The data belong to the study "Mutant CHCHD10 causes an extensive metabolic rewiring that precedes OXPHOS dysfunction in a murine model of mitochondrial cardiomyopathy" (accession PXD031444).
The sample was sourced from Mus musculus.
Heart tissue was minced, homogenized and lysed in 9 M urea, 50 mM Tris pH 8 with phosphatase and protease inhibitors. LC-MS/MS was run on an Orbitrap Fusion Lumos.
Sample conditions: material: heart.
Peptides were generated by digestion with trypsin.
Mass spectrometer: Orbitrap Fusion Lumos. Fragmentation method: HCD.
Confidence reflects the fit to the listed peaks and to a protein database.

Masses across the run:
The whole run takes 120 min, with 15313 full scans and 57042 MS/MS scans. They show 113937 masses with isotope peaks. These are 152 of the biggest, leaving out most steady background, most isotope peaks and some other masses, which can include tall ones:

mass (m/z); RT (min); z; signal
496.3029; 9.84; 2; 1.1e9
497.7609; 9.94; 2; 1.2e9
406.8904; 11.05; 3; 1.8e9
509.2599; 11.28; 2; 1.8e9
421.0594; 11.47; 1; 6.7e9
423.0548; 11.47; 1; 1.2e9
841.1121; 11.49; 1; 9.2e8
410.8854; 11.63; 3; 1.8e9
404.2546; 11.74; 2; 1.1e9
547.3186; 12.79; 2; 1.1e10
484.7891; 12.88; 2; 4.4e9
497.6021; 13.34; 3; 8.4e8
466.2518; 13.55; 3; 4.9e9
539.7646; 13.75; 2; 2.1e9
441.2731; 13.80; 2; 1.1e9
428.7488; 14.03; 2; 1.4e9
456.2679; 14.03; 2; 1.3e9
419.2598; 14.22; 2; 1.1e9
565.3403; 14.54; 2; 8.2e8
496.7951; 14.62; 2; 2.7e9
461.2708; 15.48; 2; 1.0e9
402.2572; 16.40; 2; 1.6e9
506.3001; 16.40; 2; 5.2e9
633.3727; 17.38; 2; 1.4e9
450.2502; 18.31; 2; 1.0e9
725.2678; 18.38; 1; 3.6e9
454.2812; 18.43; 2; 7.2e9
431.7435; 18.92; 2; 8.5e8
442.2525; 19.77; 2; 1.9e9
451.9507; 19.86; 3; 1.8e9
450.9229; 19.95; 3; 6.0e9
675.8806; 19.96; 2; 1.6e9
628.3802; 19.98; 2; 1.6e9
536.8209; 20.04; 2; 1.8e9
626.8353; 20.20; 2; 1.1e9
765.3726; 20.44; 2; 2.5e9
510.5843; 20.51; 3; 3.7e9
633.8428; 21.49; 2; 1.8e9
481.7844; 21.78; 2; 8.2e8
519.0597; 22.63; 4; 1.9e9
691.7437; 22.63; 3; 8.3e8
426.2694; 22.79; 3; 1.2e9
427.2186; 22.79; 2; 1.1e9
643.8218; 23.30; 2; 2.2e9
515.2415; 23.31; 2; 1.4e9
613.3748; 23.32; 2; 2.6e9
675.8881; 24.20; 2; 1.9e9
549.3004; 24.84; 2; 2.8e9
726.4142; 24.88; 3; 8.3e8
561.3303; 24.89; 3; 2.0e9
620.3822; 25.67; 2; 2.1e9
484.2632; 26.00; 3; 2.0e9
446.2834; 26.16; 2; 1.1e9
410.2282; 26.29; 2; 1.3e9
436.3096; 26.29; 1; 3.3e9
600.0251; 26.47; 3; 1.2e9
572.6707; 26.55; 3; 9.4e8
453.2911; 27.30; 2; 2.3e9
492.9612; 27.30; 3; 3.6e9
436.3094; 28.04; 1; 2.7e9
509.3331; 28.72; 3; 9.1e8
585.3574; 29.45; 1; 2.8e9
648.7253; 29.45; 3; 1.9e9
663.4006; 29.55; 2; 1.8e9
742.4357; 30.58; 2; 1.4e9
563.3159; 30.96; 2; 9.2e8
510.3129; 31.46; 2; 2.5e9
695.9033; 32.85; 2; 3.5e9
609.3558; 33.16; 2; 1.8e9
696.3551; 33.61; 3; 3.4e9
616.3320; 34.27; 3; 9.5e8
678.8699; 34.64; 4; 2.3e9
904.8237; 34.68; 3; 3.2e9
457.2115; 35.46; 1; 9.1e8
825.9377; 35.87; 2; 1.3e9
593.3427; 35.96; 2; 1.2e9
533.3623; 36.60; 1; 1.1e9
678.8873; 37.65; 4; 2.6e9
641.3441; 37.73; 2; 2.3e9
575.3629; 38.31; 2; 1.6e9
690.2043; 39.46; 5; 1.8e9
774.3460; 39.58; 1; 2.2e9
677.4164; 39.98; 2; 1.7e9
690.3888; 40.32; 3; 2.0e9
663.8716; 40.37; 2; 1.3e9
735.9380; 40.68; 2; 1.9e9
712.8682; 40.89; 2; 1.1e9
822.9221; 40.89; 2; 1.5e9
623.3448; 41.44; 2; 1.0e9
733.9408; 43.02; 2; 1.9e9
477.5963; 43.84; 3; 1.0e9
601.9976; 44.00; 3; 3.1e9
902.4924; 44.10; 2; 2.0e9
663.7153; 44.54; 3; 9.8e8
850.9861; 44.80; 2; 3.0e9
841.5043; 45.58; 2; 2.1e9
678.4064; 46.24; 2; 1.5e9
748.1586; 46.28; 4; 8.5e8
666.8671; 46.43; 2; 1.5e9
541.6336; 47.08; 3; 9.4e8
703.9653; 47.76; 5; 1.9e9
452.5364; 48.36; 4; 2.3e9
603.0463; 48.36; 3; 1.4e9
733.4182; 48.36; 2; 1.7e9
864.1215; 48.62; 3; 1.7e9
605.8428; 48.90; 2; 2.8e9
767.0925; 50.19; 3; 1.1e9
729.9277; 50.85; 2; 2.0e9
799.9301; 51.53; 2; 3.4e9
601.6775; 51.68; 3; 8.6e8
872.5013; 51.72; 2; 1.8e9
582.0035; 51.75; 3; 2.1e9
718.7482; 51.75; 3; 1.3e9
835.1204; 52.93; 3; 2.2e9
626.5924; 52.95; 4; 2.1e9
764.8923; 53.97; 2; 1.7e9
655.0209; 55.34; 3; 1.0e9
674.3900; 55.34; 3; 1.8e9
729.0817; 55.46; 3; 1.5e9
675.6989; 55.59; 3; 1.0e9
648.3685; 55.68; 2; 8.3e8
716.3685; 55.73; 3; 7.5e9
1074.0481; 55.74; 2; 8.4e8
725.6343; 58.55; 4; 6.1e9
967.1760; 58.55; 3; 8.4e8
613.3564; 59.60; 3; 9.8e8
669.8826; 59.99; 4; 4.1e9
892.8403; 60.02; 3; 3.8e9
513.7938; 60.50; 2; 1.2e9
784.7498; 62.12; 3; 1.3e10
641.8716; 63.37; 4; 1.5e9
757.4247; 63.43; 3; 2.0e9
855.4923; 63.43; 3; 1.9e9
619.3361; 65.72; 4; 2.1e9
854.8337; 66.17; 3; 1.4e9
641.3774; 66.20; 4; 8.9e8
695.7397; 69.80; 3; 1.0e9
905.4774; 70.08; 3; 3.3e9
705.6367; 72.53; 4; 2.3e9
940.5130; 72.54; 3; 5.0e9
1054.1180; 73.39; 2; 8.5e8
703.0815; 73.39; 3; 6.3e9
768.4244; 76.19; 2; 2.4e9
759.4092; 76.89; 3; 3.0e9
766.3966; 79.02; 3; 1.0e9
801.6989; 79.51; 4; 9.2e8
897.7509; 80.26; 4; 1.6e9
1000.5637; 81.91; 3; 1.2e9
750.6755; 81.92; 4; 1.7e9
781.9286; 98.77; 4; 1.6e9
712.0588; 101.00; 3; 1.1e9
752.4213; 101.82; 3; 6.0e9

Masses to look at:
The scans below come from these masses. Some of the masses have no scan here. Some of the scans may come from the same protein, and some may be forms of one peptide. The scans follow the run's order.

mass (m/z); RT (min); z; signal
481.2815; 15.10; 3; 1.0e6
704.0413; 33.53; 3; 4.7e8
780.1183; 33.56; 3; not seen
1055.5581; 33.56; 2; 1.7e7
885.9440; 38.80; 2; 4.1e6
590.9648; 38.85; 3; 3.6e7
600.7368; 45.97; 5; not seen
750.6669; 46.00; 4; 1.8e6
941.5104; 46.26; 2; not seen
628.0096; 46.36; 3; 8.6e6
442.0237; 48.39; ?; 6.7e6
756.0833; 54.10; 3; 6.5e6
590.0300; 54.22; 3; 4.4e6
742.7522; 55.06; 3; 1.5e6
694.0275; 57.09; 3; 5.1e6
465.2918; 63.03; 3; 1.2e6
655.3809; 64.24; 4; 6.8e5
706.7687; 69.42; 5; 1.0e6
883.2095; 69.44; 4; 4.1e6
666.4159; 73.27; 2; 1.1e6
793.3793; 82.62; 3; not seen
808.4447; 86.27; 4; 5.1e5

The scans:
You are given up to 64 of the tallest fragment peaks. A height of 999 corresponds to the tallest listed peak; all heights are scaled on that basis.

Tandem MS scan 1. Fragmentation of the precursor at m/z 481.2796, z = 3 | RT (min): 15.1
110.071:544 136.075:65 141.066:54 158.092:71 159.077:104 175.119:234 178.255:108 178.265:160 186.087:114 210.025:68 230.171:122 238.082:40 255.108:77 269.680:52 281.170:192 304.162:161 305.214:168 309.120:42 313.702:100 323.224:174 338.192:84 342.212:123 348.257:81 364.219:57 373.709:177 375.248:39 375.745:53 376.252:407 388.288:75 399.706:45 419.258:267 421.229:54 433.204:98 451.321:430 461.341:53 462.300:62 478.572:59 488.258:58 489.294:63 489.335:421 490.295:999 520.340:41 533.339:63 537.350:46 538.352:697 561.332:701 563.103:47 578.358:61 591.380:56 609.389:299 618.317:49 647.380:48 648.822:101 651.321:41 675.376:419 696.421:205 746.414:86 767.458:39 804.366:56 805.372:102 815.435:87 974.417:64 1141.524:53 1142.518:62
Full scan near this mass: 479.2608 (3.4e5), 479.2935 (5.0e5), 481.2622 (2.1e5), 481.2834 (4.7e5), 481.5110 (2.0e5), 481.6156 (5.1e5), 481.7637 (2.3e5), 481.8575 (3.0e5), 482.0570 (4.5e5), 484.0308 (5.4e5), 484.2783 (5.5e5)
Leading candidate: [TMTpro]-NAANASASK[TMTpro]
Assignment confidence: confident, 99%
Interpreted peaks:
internal-AS-H2O: 141.07
internal-AN-CO: 158.09
internal-AS: 159.08
internal-AN: 186.09
y2^2: 269.68
whole tag: 305.21
b1: 419.26
y1: 451.32
a2: 462.30
b2: 490.30
y2-H2O: 520.34
a3: 533.34
y2: 538.35
b3: 561.33
y3-H2O: 591.38
y3: 609.39
a4: 647.38
b4: 675.38
y4: 696.42
b5: 746.41
y5: 767.46
b6-H2O: 815.44

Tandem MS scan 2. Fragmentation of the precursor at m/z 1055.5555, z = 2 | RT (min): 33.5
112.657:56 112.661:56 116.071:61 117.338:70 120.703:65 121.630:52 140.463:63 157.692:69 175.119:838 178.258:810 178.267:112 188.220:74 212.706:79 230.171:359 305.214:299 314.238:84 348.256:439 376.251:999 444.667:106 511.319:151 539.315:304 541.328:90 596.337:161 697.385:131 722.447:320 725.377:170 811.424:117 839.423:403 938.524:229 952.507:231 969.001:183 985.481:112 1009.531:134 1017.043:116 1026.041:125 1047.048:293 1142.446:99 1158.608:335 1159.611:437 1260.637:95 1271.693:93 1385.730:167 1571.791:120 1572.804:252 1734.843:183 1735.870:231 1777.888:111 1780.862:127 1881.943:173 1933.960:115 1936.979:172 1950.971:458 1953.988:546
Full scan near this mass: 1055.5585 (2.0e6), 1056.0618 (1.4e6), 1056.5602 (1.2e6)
Leading candidate: [TMTpro]-AYGENIGYSEK[TMTpro]DR
Assignment confidence: confident, 99%
Interpreted peaks:
y1: 175.12
whole tag: 305.21
a1: 348.26
b1: 376.25
a2: 511.32
b2: 539.32
b3: 596.34
a4: 697.39
y3: 722.45
b4: 725.38
a5: 811.42
b5: 839.42
y5: 938.52
b6: 952.51
b7: 1009.53
precursor-NH3^2: 1047.05
y7: 1158.61
y7 M+1: 1159.61
y8: 1271.69
y9: 1385.73
y11: 1571.79

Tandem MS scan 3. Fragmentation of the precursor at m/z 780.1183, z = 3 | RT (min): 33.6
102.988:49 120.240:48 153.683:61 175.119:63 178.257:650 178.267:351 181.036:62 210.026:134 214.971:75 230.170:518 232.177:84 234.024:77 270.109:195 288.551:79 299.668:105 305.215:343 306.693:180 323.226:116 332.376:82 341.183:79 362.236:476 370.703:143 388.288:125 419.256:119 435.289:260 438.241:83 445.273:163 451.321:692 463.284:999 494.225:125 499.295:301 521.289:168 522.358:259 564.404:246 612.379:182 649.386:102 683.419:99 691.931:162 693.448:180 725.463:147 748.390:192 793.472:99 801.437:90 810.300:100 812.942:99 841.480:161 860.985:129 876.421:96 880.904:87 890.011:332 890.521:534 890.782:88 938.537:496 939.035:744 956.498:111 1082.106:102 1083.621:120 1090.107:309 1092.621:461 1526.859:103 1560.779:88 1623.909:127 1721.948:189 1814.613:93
Leading candidate: [TMTpro]-GTPPPSDQEK[TMTpro]ELK[TMTpro]
Assignment confidence: confident, 99%
Interpreted peaks:
whole tag: 305.22
b1: 362.24
a2: 435.29
b2-H2O: 445.27
y1: 451.32
b2: 463.28
internal-PPPSD: 494.23
y2: 564.40
y6-NH3^2: 683.42
y6^2: 691.93
y3: 693.45
b6: 841.48
y10^2: 890.01
y11^2: 938.54
y11^2 M+1: 939.04
b7: 956.50

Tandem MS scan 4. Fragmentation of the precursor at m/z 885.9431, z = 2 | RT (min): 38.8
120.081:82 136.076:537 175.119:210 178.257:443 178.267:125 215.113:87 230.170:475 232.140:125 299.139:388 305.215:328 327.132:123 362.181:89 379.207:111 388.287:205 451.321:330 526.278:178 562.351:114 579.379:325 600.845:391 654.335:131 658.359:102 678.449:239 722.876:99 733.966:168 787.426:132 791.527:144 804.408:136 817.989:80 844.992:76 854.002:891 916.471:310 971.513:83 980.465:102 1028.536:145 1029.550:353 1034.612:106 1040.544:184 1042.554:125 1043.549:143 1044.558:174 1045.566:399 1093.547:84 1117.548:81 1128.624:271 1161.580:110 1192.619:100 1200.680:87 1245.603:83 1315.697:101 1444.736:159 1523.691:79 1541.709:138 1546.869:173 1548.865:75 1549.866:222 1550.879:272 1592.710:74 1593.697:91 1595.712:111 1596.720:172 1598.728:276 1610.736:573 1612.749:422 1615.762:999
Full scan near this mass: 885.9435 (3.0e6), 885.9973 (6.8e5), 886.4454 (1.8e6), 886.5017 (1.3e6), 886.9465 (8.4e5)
Leading candidate: YYEDNK[TMTpro]QFFGR
Assignment confidence: confident, 99%
Interpreted peaks:
F immonium: 120.08
Y immonium: 136.08
y1: 175.12
y2-NH3: 215.11
y2: 232.14
a2: 299.14
whole tag: 305.22
b2: 327.13
y3-NH3: 362.18
y3: 379.21
y4: 526.28
y7^2: 600.85
y5: 654.34
y8^2: 658.36
y9^2: 722.88
y10^2: 804.41
b6: 1117.55
y7: 1200.68
b7: 1245.60
y8: 1315.70
y9: 1444.74

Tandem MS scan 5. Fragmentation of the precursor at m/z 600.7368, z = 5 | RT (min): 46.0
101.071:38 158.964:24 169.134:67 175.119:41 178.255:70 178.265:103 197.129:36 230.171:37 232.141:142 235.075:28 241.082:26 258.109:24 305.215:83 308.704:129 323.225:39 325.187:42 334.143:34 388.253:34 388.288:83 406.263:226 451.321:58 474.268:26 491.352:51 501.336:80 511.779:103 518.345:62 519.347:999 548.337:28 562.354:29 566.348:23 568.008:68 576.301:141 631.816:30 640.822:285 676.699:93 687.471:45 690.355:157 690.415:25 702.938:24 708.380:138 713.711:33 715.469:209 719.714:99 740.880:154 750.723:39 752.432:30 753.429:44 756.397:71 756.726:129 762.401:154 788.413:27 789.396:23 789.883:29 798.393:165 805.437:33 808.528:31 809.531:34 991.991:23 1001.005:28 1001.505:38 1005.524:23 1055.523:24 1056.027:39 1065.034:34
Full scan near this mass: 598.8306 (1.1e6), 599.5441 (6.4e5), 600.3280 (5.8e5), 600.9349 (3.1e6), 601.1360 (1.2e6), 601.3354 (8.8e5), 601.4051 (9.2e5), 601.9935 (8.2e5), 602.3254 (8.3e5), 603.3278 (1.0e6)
Leading candidate: [TMTpro]-TLPVQEK[TMTpro]DTVEESARPHLEGR
Assignment confidence: confident, 99%
Interpreted peaks:
Q immonium: 101.07
internal-PV-CO: 169.13
y1: 175.12
internal-PV: 197.13
y2: 232.14
internal-QE: 258.11
whole tag: 305.22
internal-PVQ: 325.19
b1: 406.26
y4: 474.27
a2: 491.35
b2-H2O: 501.34
y9^2: 511.78
b2: 519.35
internal-K[TMTpro]D: 548.34
internal-EK[TMTpro]: 562.35
y10^2: 576.30
y11-H2O^2: 631.82
y11^2: 640.82
y15^3: 676.70
a4: 687.47
y12^2: 690.36
internal-QEK[TMTpro]: 690.42
b7^2: 702.94
y6: 708.38
b4: 715.47
y16^3: 719.71
y13^2: 740.88
y17^3: 762.40
y14-H2O^2: 789.40
y14-NH3^2: 789.88
y14^2: 798.39
internal-QEK[TMTpro]D: 805.44
y9-NH3: 1005.52

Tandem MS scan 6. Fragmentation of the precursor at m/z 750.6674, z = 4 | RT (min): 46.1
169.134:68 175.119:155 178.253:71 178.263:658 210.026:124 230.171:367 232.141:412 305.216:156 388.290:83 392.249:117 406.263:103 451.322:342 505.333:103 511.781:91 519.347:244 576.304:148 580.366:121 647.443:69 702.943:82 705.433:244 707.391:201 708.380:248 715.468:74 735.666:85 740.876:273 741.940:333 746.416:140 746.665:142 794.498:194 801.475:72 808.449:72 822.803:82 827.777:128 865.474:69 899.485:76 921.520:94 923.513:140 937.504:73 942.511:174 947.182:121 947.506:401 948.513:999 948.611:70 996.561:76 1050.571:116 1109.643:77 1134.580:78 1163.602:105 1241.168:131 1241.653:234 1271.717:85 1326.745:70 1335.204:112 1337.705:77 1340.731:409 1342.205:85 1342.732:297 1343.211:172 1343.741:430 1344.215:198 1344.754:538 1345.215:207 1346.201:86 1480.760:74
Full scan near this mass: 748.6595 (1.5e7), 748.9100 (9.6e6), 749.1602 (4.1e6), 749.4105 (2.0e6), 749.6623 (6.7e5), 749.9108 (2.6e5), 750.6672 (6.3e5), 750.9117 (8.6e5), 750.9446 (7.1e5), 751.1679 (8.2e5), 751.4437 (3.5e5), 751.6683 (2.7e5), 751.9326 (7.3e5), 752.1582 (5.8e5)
Same neutral mass as scan 5, in a different charge state and at about the same time. Shared peaks include that scan's b4, b7^2, y1, y2, y6, y9^2, y10^2 and y13^2.
Leading candidate: [TMTpro]-TLPVQEK[TMTpro]DTVEESARPHLEGR
Assignment confidence: confident, 99%
Interpreted peaks:
y1: 175.12
y2: 232.14
whole tag: 305.22
b1: 406.26
y9^2: 511.78
b2: 519.35
y10^2: 576.30
b7^2: 702.94
y6: 708.38
b4: 715.47
y13^2: 740.88
precursor-NH3^4: 746.42
precursor-NH3^4 M+1: 746.67
y19^3: 827.78
y20^3: 865.47
b19^3: 923.51
b20^3: 942.51
y10-NH3: 1134.58
y19^2: 1241.17
y13: 1480.76

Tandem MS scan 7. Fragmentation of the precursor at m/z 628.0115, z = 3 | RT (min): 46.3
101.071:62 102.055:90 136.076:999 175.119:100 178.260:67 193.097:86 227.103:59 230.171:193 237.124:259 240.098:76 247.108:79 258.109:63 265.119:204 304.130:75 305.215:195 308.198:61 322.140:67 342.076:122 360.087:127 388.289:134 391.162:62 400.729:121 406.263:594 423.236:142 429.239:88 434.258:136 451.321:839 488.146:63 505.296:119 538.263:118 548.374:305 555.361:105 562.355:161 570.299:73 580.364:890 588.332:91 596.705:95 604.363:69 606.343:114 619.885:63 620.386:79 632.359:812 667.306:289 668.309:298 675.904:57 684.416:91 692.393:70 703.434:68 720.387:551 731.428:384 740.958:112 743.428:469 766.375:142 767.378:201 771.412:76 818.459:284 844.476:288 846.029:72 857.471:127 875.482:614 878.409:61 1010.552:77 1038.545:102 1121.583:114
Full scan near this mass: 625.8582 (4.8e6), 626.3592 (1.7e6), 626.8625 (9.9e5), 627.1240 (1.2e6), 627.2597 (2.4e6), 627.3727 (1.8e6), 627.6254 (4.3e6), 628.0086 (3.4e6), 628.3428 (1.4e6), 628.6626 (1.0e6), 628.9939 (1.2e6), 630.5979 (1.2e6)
Leading candidate: [TMTpro]-TPEVSGYTYEK[TMTpro]
Assignment confidence: confident, 99%
Interpreted peaks:
E immonium: 102.06
Y immonium: 136.08
internal-PE: 227.10
internal-YT-CO: 237.12
internal-YT-H2O: 247.11
internal-YT: 265.12
internal-GYT-H2O: 304.13
whole tag: 305.22
internal-GYT: 322.14
b1: 406.26
y1: 451.32
y2-H2O: 562.36
y2: 580.36
a3: 604.36
b3: 632.36
a4: 703.43
b4: 731.43
y3: 743.43
b5: 818.46
y4: 844.48
b6-H2O: 857.47
b6: 875.48
a7: 1010.55
b7: 1038.55
b8-H2O: 1121.58

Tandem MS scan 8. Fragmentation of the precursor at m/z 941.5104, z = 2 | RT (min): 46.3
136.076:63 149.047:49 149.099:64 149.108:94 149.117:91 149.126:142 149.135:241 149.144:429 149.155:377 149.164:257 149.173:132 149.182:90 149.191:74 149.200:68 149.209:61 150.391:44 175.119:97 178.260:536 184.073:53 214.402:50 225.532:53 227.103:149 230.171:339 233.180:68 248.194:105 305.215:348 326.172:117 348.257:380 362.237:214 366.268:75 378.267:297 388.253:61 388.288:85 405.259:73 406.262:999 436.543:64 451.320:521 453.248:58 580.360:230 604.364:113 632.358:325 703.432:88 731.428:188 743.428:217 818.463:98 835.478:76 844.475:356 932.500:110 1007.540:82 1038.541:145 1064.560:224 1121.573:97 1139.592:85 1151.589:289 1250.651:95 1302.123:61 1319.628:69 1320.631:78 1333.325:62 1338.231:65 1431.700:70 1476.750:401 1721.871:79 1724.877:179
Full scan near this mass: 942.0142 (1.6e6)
The same neutral mass as scan 7, at another charge and at about the same time. The peaks in common include that scan's b3, b4, b5, b7, y1, y2, y3 and y4.
Leading candidate: [TMTpro]-TPEVSGYTYEK[TMTpro]
Assignment confidence: confident, 99%
Interpreted peaks:
Y immonium: 136.08
internal-PE: 227.10
whole tag: 305.22
internal-PEV: 326.17
a1: 378.27
b1: 406.26
y1: 451.32
y2: 580.36
a3: 604.36
b3: 632.36
a4: 703.43
b4: 731.43
y3: 743.43
b5: 818.46
y4: 844.48
precursor-H2O^2: 932.50
y5: 1007.54
b7: 1038.54
y6: 1064.56
b8-H2O: 1121.57
b8: 1139.59
y7: 1151.59
y8: 1250.65
b10: 1431.70
y10: 1476.75

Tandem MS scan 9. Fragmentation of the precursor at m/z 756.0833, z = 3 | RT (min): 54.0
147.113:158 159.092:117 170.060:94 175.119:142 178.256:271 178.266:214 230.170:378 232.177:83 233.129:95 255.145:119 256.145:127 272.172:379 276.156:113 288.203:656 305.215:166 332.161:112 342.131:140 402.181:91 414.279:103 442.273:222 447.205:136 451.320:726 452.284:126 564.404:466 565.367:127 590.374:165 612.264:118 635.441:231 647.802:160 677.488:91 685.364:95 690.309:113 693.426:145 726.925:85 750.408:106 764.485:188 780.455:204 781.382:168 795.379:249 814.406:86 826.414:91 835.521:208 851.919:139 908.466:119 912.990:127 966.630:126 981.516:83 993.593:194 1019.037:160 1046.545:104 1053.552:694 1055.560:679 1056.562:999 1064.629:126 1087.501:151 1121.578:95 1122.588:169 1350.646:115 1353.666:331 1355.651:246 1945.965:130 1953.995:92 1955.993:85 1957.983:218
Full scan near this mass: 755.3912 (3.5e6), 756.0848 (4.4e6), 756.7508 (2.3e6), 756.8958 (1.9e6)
Leading candidate: not identified

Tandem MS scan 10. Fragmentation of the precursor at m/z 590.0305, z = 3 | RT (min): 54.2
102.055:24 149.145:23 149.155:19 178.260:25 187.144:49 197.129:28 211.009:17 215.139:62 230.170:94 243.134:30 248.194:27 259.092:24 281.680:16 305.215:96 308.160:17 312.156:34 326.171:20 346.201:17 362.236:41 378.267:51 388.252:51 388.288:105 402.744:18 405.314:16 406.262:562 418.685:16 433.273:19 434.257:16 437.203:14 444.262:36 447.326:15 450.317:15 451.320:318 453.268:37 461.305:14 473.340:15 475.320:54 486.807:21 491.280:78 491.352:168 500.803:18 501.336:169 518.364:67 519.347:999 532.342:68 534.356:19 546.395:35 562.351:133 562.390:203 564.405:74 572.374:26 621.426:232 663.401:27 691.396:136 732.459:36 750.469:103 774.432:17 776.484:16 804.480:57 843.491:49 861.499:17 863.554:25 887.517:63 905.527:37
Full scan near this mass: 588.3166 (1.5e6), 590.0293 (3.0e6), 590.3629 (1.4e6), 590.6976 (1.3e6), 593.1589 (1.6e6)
Leading candidate: no reliable match

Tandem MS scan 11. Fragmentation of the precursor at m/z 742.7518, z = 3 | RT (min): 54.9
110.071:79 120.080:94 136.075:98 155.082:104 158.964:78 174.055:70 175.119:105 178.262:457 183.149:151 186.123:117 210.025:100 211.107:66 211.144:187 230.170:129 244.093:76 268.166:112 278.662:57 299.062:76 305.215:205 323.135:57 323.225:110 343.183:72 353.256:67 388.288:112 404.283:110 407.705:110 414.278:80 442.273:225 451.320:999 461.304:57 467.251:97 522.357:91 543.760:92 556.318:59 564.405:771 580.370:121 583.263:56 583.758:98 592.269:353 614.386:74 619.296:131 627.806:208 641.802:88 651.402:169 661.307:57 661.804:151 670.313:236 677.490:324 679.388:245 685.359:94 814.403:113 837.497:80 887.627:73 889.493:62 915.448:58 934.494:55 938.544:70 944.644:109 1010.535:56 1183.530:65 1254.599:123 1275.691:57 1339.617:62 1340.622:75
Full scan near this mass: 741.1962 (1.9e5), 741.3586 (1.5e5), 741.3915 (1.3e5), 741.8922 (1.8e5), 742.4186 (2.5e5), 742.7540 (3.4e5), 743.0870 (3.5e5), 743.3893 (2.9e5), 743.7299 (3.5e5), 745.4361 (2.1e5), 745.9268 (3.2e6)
Leading candidate: [TMTpro]-HNEETGD[Dehydrated]NVGPLIIK[TMTpro]
Assignment confidence: likely, 80%
Interpreted peaks:
H immonium: 110.07
internal-GP: 155.08
internal-PL-CO: 183.15
internal-PL: 211.14
internal-NE: 244.09
internal-GPL: 268.17
b2^2: 278.66
whole tag: 305.22
b3^2: 343.18
b4^2: 407.71
a1: 414.28
b1: 442.27
y1: 451.32
y7^2: 522.36
b2: 556.32
y2: 564.41
b8-H2O^2: 583.26
b8-NH3^2: 583.76
b8^2: 592.27
b9^2: 641.80
b10-H2O^2: 661.31
b10-NH3^2: 661.80
b10^2: 670.31
y3: 677.49
b3: 685.36
b4: 814.40
y5: 887.63
b5: 915.45
y6: 944.64
b8: 1183.53
b10: 1339.62
b10 M+1: 1340.62

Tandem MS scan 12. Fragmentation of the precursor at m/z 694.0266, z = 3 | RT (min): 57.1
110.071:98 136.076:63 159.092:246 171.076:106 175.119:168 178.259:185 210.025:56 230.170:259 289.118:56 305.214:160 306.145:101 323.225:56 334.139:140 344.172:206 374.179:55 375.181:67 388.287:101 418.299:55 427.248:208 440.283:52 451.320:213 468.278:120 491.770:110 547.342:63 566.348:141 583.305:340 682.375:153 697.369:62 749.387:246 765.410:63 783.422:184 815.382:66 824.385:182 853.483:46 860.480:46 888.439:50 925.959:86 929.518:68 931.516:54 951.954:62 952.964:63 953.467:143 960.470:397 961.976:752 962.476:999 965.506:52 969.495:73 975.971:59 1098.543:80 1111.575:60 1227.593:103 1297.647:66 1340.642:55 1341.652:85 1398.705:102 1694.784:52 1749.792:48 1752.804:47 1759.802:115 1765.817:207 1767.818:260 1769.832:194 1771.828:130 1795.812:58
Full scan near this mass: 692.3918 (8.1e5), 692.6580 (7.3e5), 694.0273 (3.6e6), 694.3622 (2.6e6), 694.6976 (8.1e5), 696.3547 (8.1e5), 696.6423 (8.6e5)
Leading candidate: [TMTpro]-YDVTWEEMRDK[TMTpro]
Assignment confidence: confident, 99%
Interpreted peaks:
Y immonium: 136.08
W immonium: 159.09
whole tag: 305.21
y4^2: 427.25
a1: 440.28
y1: 451.32
b1: 468.28
y5^2: 491.77
y2: 566.35
b2: 583.31
b3: 682.38
y9^2: 749.39
b4-H2O: 765.41
b4: 783.42
b10^2: 815.38
y4: 853.48
y5-NH3: 965.51
b5: 969.50
b6: 1098.54
y6: 1111.58
b7: 1227.59
y7: 1297.65
y8: 1398.71

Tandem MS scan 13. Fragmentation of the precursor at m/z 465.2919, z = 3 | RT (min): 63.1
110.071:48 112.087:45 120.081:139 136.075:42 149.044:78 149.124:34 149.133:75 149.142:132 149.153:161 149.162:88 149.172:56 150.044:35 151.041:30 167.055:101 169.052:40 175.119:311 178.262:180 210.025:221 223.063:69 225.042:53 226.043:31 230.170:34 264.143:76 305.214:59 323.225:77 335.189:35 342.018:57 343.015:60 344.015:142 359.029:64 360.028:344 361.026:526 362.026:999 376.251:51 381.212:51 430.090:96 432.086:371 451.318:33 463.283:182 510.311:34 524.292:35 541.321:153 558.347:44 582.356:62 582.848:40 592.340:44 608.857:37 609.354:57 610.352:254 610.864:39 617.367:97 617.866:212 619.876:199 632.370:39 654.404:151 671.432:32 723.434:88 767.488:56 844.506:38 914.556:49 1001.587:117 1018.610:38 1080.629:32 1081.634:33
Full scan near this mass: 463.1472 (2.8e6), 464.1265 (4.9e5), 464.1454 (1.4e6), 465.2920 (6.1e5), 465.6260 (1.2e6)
Leading candidate: [TMTpro]-ASFLLNLRR
Assignment confidence: confident, 99%
Interpreted peaks:
R-NH3 immonium: 112.09
F immonium: 120.08
y1: 175.12
whole tag: 305.21
b1: 376.25
b2: 463.28
y4-NH3: 541.32
y4: 558.35
a3: 582.36
b3-H2O: 592.34
b3: 610.35
y5-NH3: 654.40
y5: 671.43
b4: 723.43
y6-NH3: 767.49
y7-NH3: 914.56
y8-NH3: 1001.59
y8: 1018.61

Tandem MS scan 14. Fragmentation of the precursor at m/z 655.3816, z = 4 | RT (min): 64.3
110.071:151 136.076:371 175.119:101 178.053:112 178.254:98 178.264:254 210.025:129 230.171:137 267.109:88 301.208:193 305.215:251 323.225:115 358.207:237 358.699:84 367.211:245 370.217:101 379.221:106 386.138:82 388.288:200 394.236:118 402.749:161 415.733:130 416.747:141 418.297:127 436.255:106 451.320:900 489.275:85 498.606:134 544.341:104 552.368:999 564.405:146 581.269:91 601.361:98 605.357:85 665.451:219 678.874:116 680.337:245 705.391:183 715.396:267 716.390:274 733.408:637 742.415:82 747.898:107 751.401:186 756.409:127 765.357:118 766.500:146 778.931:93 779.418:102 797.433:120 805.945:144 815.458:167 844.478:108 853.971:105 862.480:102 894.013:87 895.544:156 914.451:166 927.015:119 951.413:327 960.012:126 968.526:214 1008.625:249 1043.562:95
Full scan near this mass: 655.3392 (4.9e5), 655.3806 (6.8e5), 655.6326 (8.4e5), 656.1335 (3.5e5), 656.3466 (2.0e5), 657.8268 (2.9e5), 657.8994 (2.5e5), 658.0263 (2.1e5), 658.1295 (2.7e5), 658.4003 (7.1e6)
Leading candidate: QK[TMTpro]GDVVLQSDHVIETLTK[TMTpro]
Assignment confidence: confident, 99%
Interpreted peaks:
H immonium: 110.07
whole tag: 305.22
b4-H2O^2: 358.21
b4-NH3^2: 358.70
b4^2: 367.21
b5^2: 416.75
y1: 451.32
b2-NH3: 544.34
y2: 552.37
b3-NH3: 601.36
internal-K[TMTpro]GD: 605.36
y3: 665.45
b10-H2O^2: 678.87
b4-H2O: 715.40
b4-NH3: 716.39
b4: 733.41
b11-NH3^2: 747.90
b11^2: 756.41
y4: 766.50
y11-H2O^2: 778.93
y11-NH3^2: 779.42
b12-NH3^2: 797.43
b12^2: 805.95
b5-NH3: 815.46
y12^2: 844.48
b13-NH3^2: 853.97
b13^2: 862.48
y13^2: 894.01
y5: 895.54
b14^2: 927.02
b15-H2O^2: 968.53
y6: 1008.63

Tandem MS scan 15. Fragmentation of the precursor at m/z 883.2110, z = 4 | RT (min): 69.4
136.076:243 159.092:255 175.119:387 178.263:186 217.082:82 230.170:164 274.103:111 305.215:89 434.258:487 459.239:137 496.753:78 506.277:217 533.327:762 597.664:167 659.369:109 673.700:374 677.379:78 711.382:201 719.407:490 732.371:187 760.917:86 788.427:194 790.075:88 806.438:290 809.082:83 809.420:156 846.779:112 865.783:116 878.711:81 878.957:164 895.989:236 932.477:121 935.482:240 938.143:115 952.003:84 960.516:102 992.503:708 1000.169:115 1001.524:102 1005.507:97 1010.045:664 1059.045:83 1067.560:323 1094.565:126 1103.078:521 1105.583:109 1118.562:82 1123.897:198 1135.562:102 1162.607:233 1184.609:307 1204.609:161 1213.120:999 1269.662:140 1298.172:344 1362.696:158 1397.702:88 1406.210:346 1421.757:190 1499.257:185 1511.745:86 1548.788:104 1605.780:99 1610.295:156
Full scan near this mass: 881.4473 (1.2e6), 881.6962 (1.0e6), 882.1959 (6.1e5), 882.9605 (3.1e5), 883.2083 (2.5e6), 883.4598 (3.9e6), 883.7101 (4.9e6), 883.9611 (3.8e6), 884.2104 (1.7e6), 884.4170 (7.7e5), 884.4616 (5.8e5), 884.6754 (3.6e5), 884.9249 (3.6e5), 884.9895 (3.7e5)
Leading candidate: [TMTpro]-EVWSEGLGYADVENRVPC[Carbamidomethyl]K[TMTpro]PETVMR
Assignment confidence: confident, 99%
Interpreted peaks:
Y immonium: 136.08
W immonium: 159.09
y1: 175.12
internal-SE: 217.08
internal-SEG: 274.10
whole tag: 305.22
b1: 434.26
y4: 506.28
b2: 533.33
y12^3: 597.66
y14^3: 673.70
y9^2: 711.38
b3: 719.41
y6: 732.37
y10^2: 760.92
b4-H2O: 788.43
y17^3: 790.08
b4: 806.44
y18^3: 809.08
y18^3 M+1: 809.42
y19^3: 846.78
y20^3: 865.78
precursor-H2O^4: 878.71
precursor-NH3^4: 878.96
y12^2: 895.99
b5: 935.48
y13-NH3^2: 952.00
y13^2: 960.52
b6: 992.50
y14-NH3^2: 1001.52
b15^2: 1005.51
y14^2: 1010.05
y15-NH3^2: 1059.05
y15^2: 1067.56
b17-H2O^2: 1094.57
y16^2: 1103.08
b7: 1105.58
b8: 1162.61
y17^2: 1184.61
y18-NH3^2: 1204.61
y18^2: 1213.12
y19^2: 1269.66
y20^2: 1298.17
y21^2: 1362.70
y22-NH3^2: 1397.70
y22^2: 1406.21
y9: 1421.76
y23^2: 1499.26
b11: 1511.75
y24^2: 1548.79

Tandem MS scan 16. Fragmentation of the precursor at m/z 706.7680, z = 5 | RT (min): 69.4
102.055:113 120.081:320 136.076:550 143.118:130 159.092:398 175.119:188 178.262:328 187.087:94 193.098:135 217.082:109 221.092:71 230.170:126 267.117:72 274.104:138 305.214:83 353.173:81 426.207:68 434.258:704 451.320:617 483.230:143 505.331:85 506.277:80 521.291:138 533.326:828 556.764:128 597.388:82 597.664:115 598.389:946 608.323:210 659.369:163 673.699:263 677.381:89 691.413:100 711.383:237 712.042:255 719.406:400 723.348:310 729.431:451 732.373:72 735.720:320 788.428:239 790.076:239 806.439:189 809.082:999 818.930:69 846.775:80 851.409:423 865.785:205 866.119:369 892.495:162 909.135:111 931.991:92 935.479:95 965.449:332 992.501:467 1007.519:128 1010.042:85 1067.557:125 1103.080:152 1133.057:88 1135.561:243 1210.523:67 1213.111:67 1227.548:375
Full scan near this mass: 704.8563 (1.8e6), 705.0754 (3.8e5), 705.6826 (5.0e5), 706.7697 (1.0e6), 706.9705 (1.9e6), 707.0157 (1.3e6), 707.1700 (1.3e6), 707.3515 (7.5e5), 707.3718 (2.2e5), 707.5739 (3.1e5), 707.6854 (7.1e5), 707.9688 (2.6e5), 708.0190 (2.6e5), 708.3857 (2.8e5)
Same neutral mass as scan 15, in a different charge state and at about the same time. The peaks in common include that scan's y14^3, y15^2, y16^2, y17^3, y18^2, y18^3, y19^3 and y20^3.
Leading candidate: [TMTpro]-EVWSEGLGYADVENRVPC[Carbamidomethyl]K[TMTpro]PETVMR
Assignment confidence: confident, 99%
Interpreted peaks:
E immonium: 102.06
Y immonium: 136.08
W immonium: 159.09
y1: 175.12
internal-GY-CO: 193.10
internal-SE: 217.08
internal-GY: 221.09
internal-SEG: 274.10
whole tag: 305.21
b1: 434.26
a2: 505.33
y4: 506.28
b2: 533.33
y12^3: 597.66
y14^3: 673.70
a3: 691.41
y9^2: 711.38
y15^3: 712.04
b3: 719.41
y6: 732.37
y16^3: 735.72
b4-H2O: 788.43
y17^3: 790.08
b4: 806.44
y18^3: 809.08
y19^3: 846.78
y20^3: 865.79
y20^3 M+1: 866.12
b5: 935.48
b6: 992.50
y14^2: 1010.04
y15^2: 1067.56
y16^2: 1103.08
y18^2: 1213.11

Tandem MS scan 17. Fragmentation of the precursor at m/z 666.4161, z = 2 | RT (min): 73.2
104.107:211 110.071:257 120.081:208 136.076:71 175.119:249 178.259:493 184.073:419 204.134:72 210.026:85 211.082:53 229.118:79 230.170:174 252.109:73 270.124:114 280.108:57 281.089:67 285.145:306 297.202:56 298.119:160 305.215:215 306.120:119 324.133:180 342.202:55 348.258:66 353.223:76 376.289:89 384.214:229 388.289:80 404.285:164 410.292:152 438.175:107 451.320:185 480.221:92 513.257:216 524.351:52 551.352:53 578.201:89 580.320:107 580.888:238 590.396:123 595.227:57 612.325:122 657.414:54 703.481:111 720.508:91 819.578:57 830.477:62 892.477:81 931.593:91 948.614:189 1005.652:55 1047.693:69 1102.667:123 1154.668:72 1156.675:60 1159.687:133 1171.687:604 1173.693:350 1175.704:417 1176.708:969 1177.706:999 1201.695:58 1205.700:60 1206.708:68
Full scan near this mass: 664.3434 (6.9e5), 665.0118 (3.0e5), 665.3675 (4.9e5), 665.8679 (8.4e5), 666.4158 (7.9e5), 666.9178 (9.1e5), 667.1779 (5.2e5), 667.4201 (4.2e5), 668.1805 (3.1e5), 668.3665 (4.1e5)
Leading candidate: [Acetyl]-ELVEVLK[TMTpro]R
Assignment confidence: confident, 99%
Interpreted peaks:
y1: 175.12
b2: 285.15
whole tag: 305.22
internal-LVE: 342.20
b3: 384.21
y4^2: 410.29
b4: 513.26
y6^2: 524.35
y7^2: 580.89
y2-NH3: 590.40
b5: 612.33
precursor-H2O^2: 657.41
y3-NH3: 703.48
y3: 720.51
y4: 819.58
y5-NH3: 931.59
y5: 948.61
y6: 1047.69

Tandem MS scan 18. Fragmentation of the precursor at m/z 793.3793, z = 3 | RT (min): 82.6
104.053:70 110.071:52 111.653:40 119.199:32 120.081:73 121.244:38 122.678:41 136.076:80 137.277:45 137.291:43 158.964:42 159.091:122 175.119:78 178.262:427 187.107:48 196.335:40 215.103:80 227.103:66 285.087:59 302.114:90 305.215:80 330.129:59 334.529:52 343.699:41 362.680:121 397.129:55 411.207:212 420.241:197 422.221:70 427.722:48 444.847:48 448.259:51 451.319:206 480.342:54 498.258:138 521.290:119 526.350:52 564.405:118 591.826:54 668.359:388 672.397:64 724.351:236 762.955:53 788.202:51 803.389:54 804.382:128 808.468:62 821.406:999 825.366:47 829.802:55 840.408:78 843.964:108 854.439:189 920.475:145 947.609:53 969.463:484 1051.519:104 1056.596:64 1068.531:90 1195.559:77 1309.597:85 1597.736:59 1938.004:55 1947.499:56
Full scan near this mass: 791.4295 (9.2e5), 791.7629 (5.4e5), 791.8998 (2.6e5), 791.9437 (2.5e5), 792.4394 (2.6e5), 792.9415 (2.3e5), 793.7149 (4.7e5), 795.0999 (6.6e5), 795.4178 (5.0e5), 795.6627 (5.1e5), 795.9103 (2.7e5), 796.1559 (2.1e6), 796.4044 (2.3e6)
Leading candidate: [TMTpro]-N[Deamidated]TFWDVDGSMVPPEWHR
Assignment confidence: confident, 99%
Interpreted peaks:
M immonium: 104.05
H immonium: 110.07
F immonium: 120.08
W immonium: 159.09
y1: 175.12
internal-DV-CO: 187.11
internal-DV: 215.10
internal-PE: 227.10
internal-WD: 302.11
whole tag: 305.22
internal-DVD: 330.13
y5^2: 362.68
y6^2: 411.21
b1: 420.24
y3: 498.26
b2: 521.29
b3: 668.36
y5: 724.35
y6-H2O: 803.39
y6-NH3: 804.38
y6: 821.41
b4: 854.44
y7: 920.48
b5: 969.46
y8: 1051.52
b6: 1068.53
y10: 1195.56
b9-H2O: 1309.60

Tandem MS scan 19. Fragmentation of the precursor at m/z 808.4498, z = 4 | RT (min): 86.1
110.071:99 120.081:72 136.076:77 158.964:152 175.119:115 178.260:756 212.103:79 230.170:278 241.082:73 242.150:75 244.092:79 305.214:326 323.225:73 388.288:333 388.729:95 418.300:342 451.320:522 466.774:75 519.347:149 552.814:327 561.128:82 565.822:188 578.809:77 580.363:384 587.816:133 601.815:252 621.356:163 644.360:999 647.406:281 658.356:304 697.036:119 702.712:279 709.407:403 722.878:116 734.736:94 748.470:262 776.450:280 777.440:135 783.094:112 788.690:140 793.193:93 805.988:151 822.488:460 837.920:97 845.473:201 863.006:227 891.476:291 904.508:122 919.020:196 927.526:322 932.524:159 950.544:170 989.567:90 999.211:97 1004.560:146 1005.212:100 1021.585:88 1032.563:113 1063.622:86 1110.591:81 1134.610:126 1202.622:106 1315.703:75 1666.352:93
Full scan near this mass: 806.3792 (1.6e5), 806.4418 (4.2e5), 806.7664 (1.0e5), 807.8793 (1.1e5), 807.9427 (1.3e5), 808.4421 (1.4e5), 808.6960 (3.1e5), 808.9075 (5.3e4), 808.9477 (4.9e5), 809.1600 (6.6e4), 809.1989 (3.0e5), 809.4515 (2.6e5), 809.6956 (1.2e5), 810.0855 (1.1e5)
Leading candidate: no reliable match

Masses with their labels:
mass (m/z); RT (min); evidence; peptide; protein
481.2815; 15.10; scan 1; [TMTpro]-NAANASASK[TMTpro]; Map1b
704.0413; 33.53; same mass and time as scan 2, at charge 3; [TMTpro]-AYGENIGYSEK[TMTpro]DR; Atp1b1
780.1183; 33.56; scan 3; [TMTpro]-GTPPPSDQEK[TMTpro]ELK[TMTpro]; Lactb
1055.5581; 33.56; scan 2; [TMTpro]-AYGENIGYSEK[TMTpro]DR; Atp1b1
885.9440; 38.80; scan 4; YYEDNK[TMTpro]QFFGR; Ndufa12
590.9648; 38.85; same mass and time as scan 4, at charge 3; YYEDNK[TMTpro]QFFGR; Ndufa12
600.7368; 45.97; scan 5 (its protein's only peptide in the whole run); [TMTpro]-TLPVQEK[TMTpro]DTVEESARPHLEGR; Ndufv3 (rests on one peptide)
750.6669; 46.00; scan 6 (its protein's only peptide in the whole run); [TMTpro]-TLPVQEK[TMTpro]DTVEESARPHLEGR; Ndufv3 (rests on one peptide)
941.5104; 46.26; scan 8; [TMTpro]-TPEVSGYTYEK[TMTpro]; Map1b
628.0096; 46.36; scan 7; [TMTpro]-TPEVSGYTYEK[TMTpro]; Map1b
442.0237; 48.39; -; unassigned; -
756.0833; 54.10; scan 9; unassigned; -
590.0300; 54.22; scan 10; unassigned; -
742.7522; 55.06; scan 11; [TMTpro]-HNEETGD[Dehydrated]NVGPLIIK[TMTpro] (uncertain); Cisd1, if the peptide is right
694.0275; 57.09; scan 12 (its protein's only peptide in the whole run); [TMTpro]-YDVTWEEMRDK[TMTpro]; Emc2 (rests on one peptide)
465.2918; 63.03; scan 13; [TMTpro]-ASFLLNLRR; Myo1c
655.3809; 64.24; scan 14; QK[TMTpro]GDVVLQSDHVIETLTK[TMTpro]; Myo1c
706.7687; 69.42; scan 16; [TMTpro]-EVWSEGLGYADVENRVPC[Carbamidomethyl]K[TMTpro]PETVMR; Lactb
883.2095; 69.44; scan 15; [TMTpro]-EVWSEGLGYADVENRVPC[Carbamidomethyl]K[TMTpro]PETVMR; Lactb
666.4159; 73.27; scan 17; [Acetyl]-ELVEVLK[TMTpro]R; Ndufa12
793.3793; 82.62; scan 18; [TMTpro]-N[Deamidated]TFWDVDGSMVPPEWHR; Ndufa12
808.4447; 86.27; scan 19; unassigned; -

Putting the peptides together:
- Scans 1, 7 and 8: 2 peptides of Microtubule-associated protein 1B (Map1b, P14873). These scans cover residues 1962-1972 and 2318-2326 of its 2464 residues.
- Scans 3, 15 and 16: 2 peptides of Serine beta-lactamase-like protein LACTB, mitochondrial (Lactb, Q9EP89). These scans cover residues 135-159 and 242-254 of its 551 residues.
- Scans 4, 17 and 18: 3 peptides of NADH dehydrogenase [ubiquinone] 1 alpha subcomplex subunit 12 (Ndufa12, Q7TMF3). These scans cover residues 2-9, 48-58 and 72-88 of its 145 residues.
- Scans 13 and 14: 2 peptides of Unconventional myosin-Ic (Myo1c, Q9WTI7). These scans cover residues 814-822 and 988-1005 of its 1063 residues.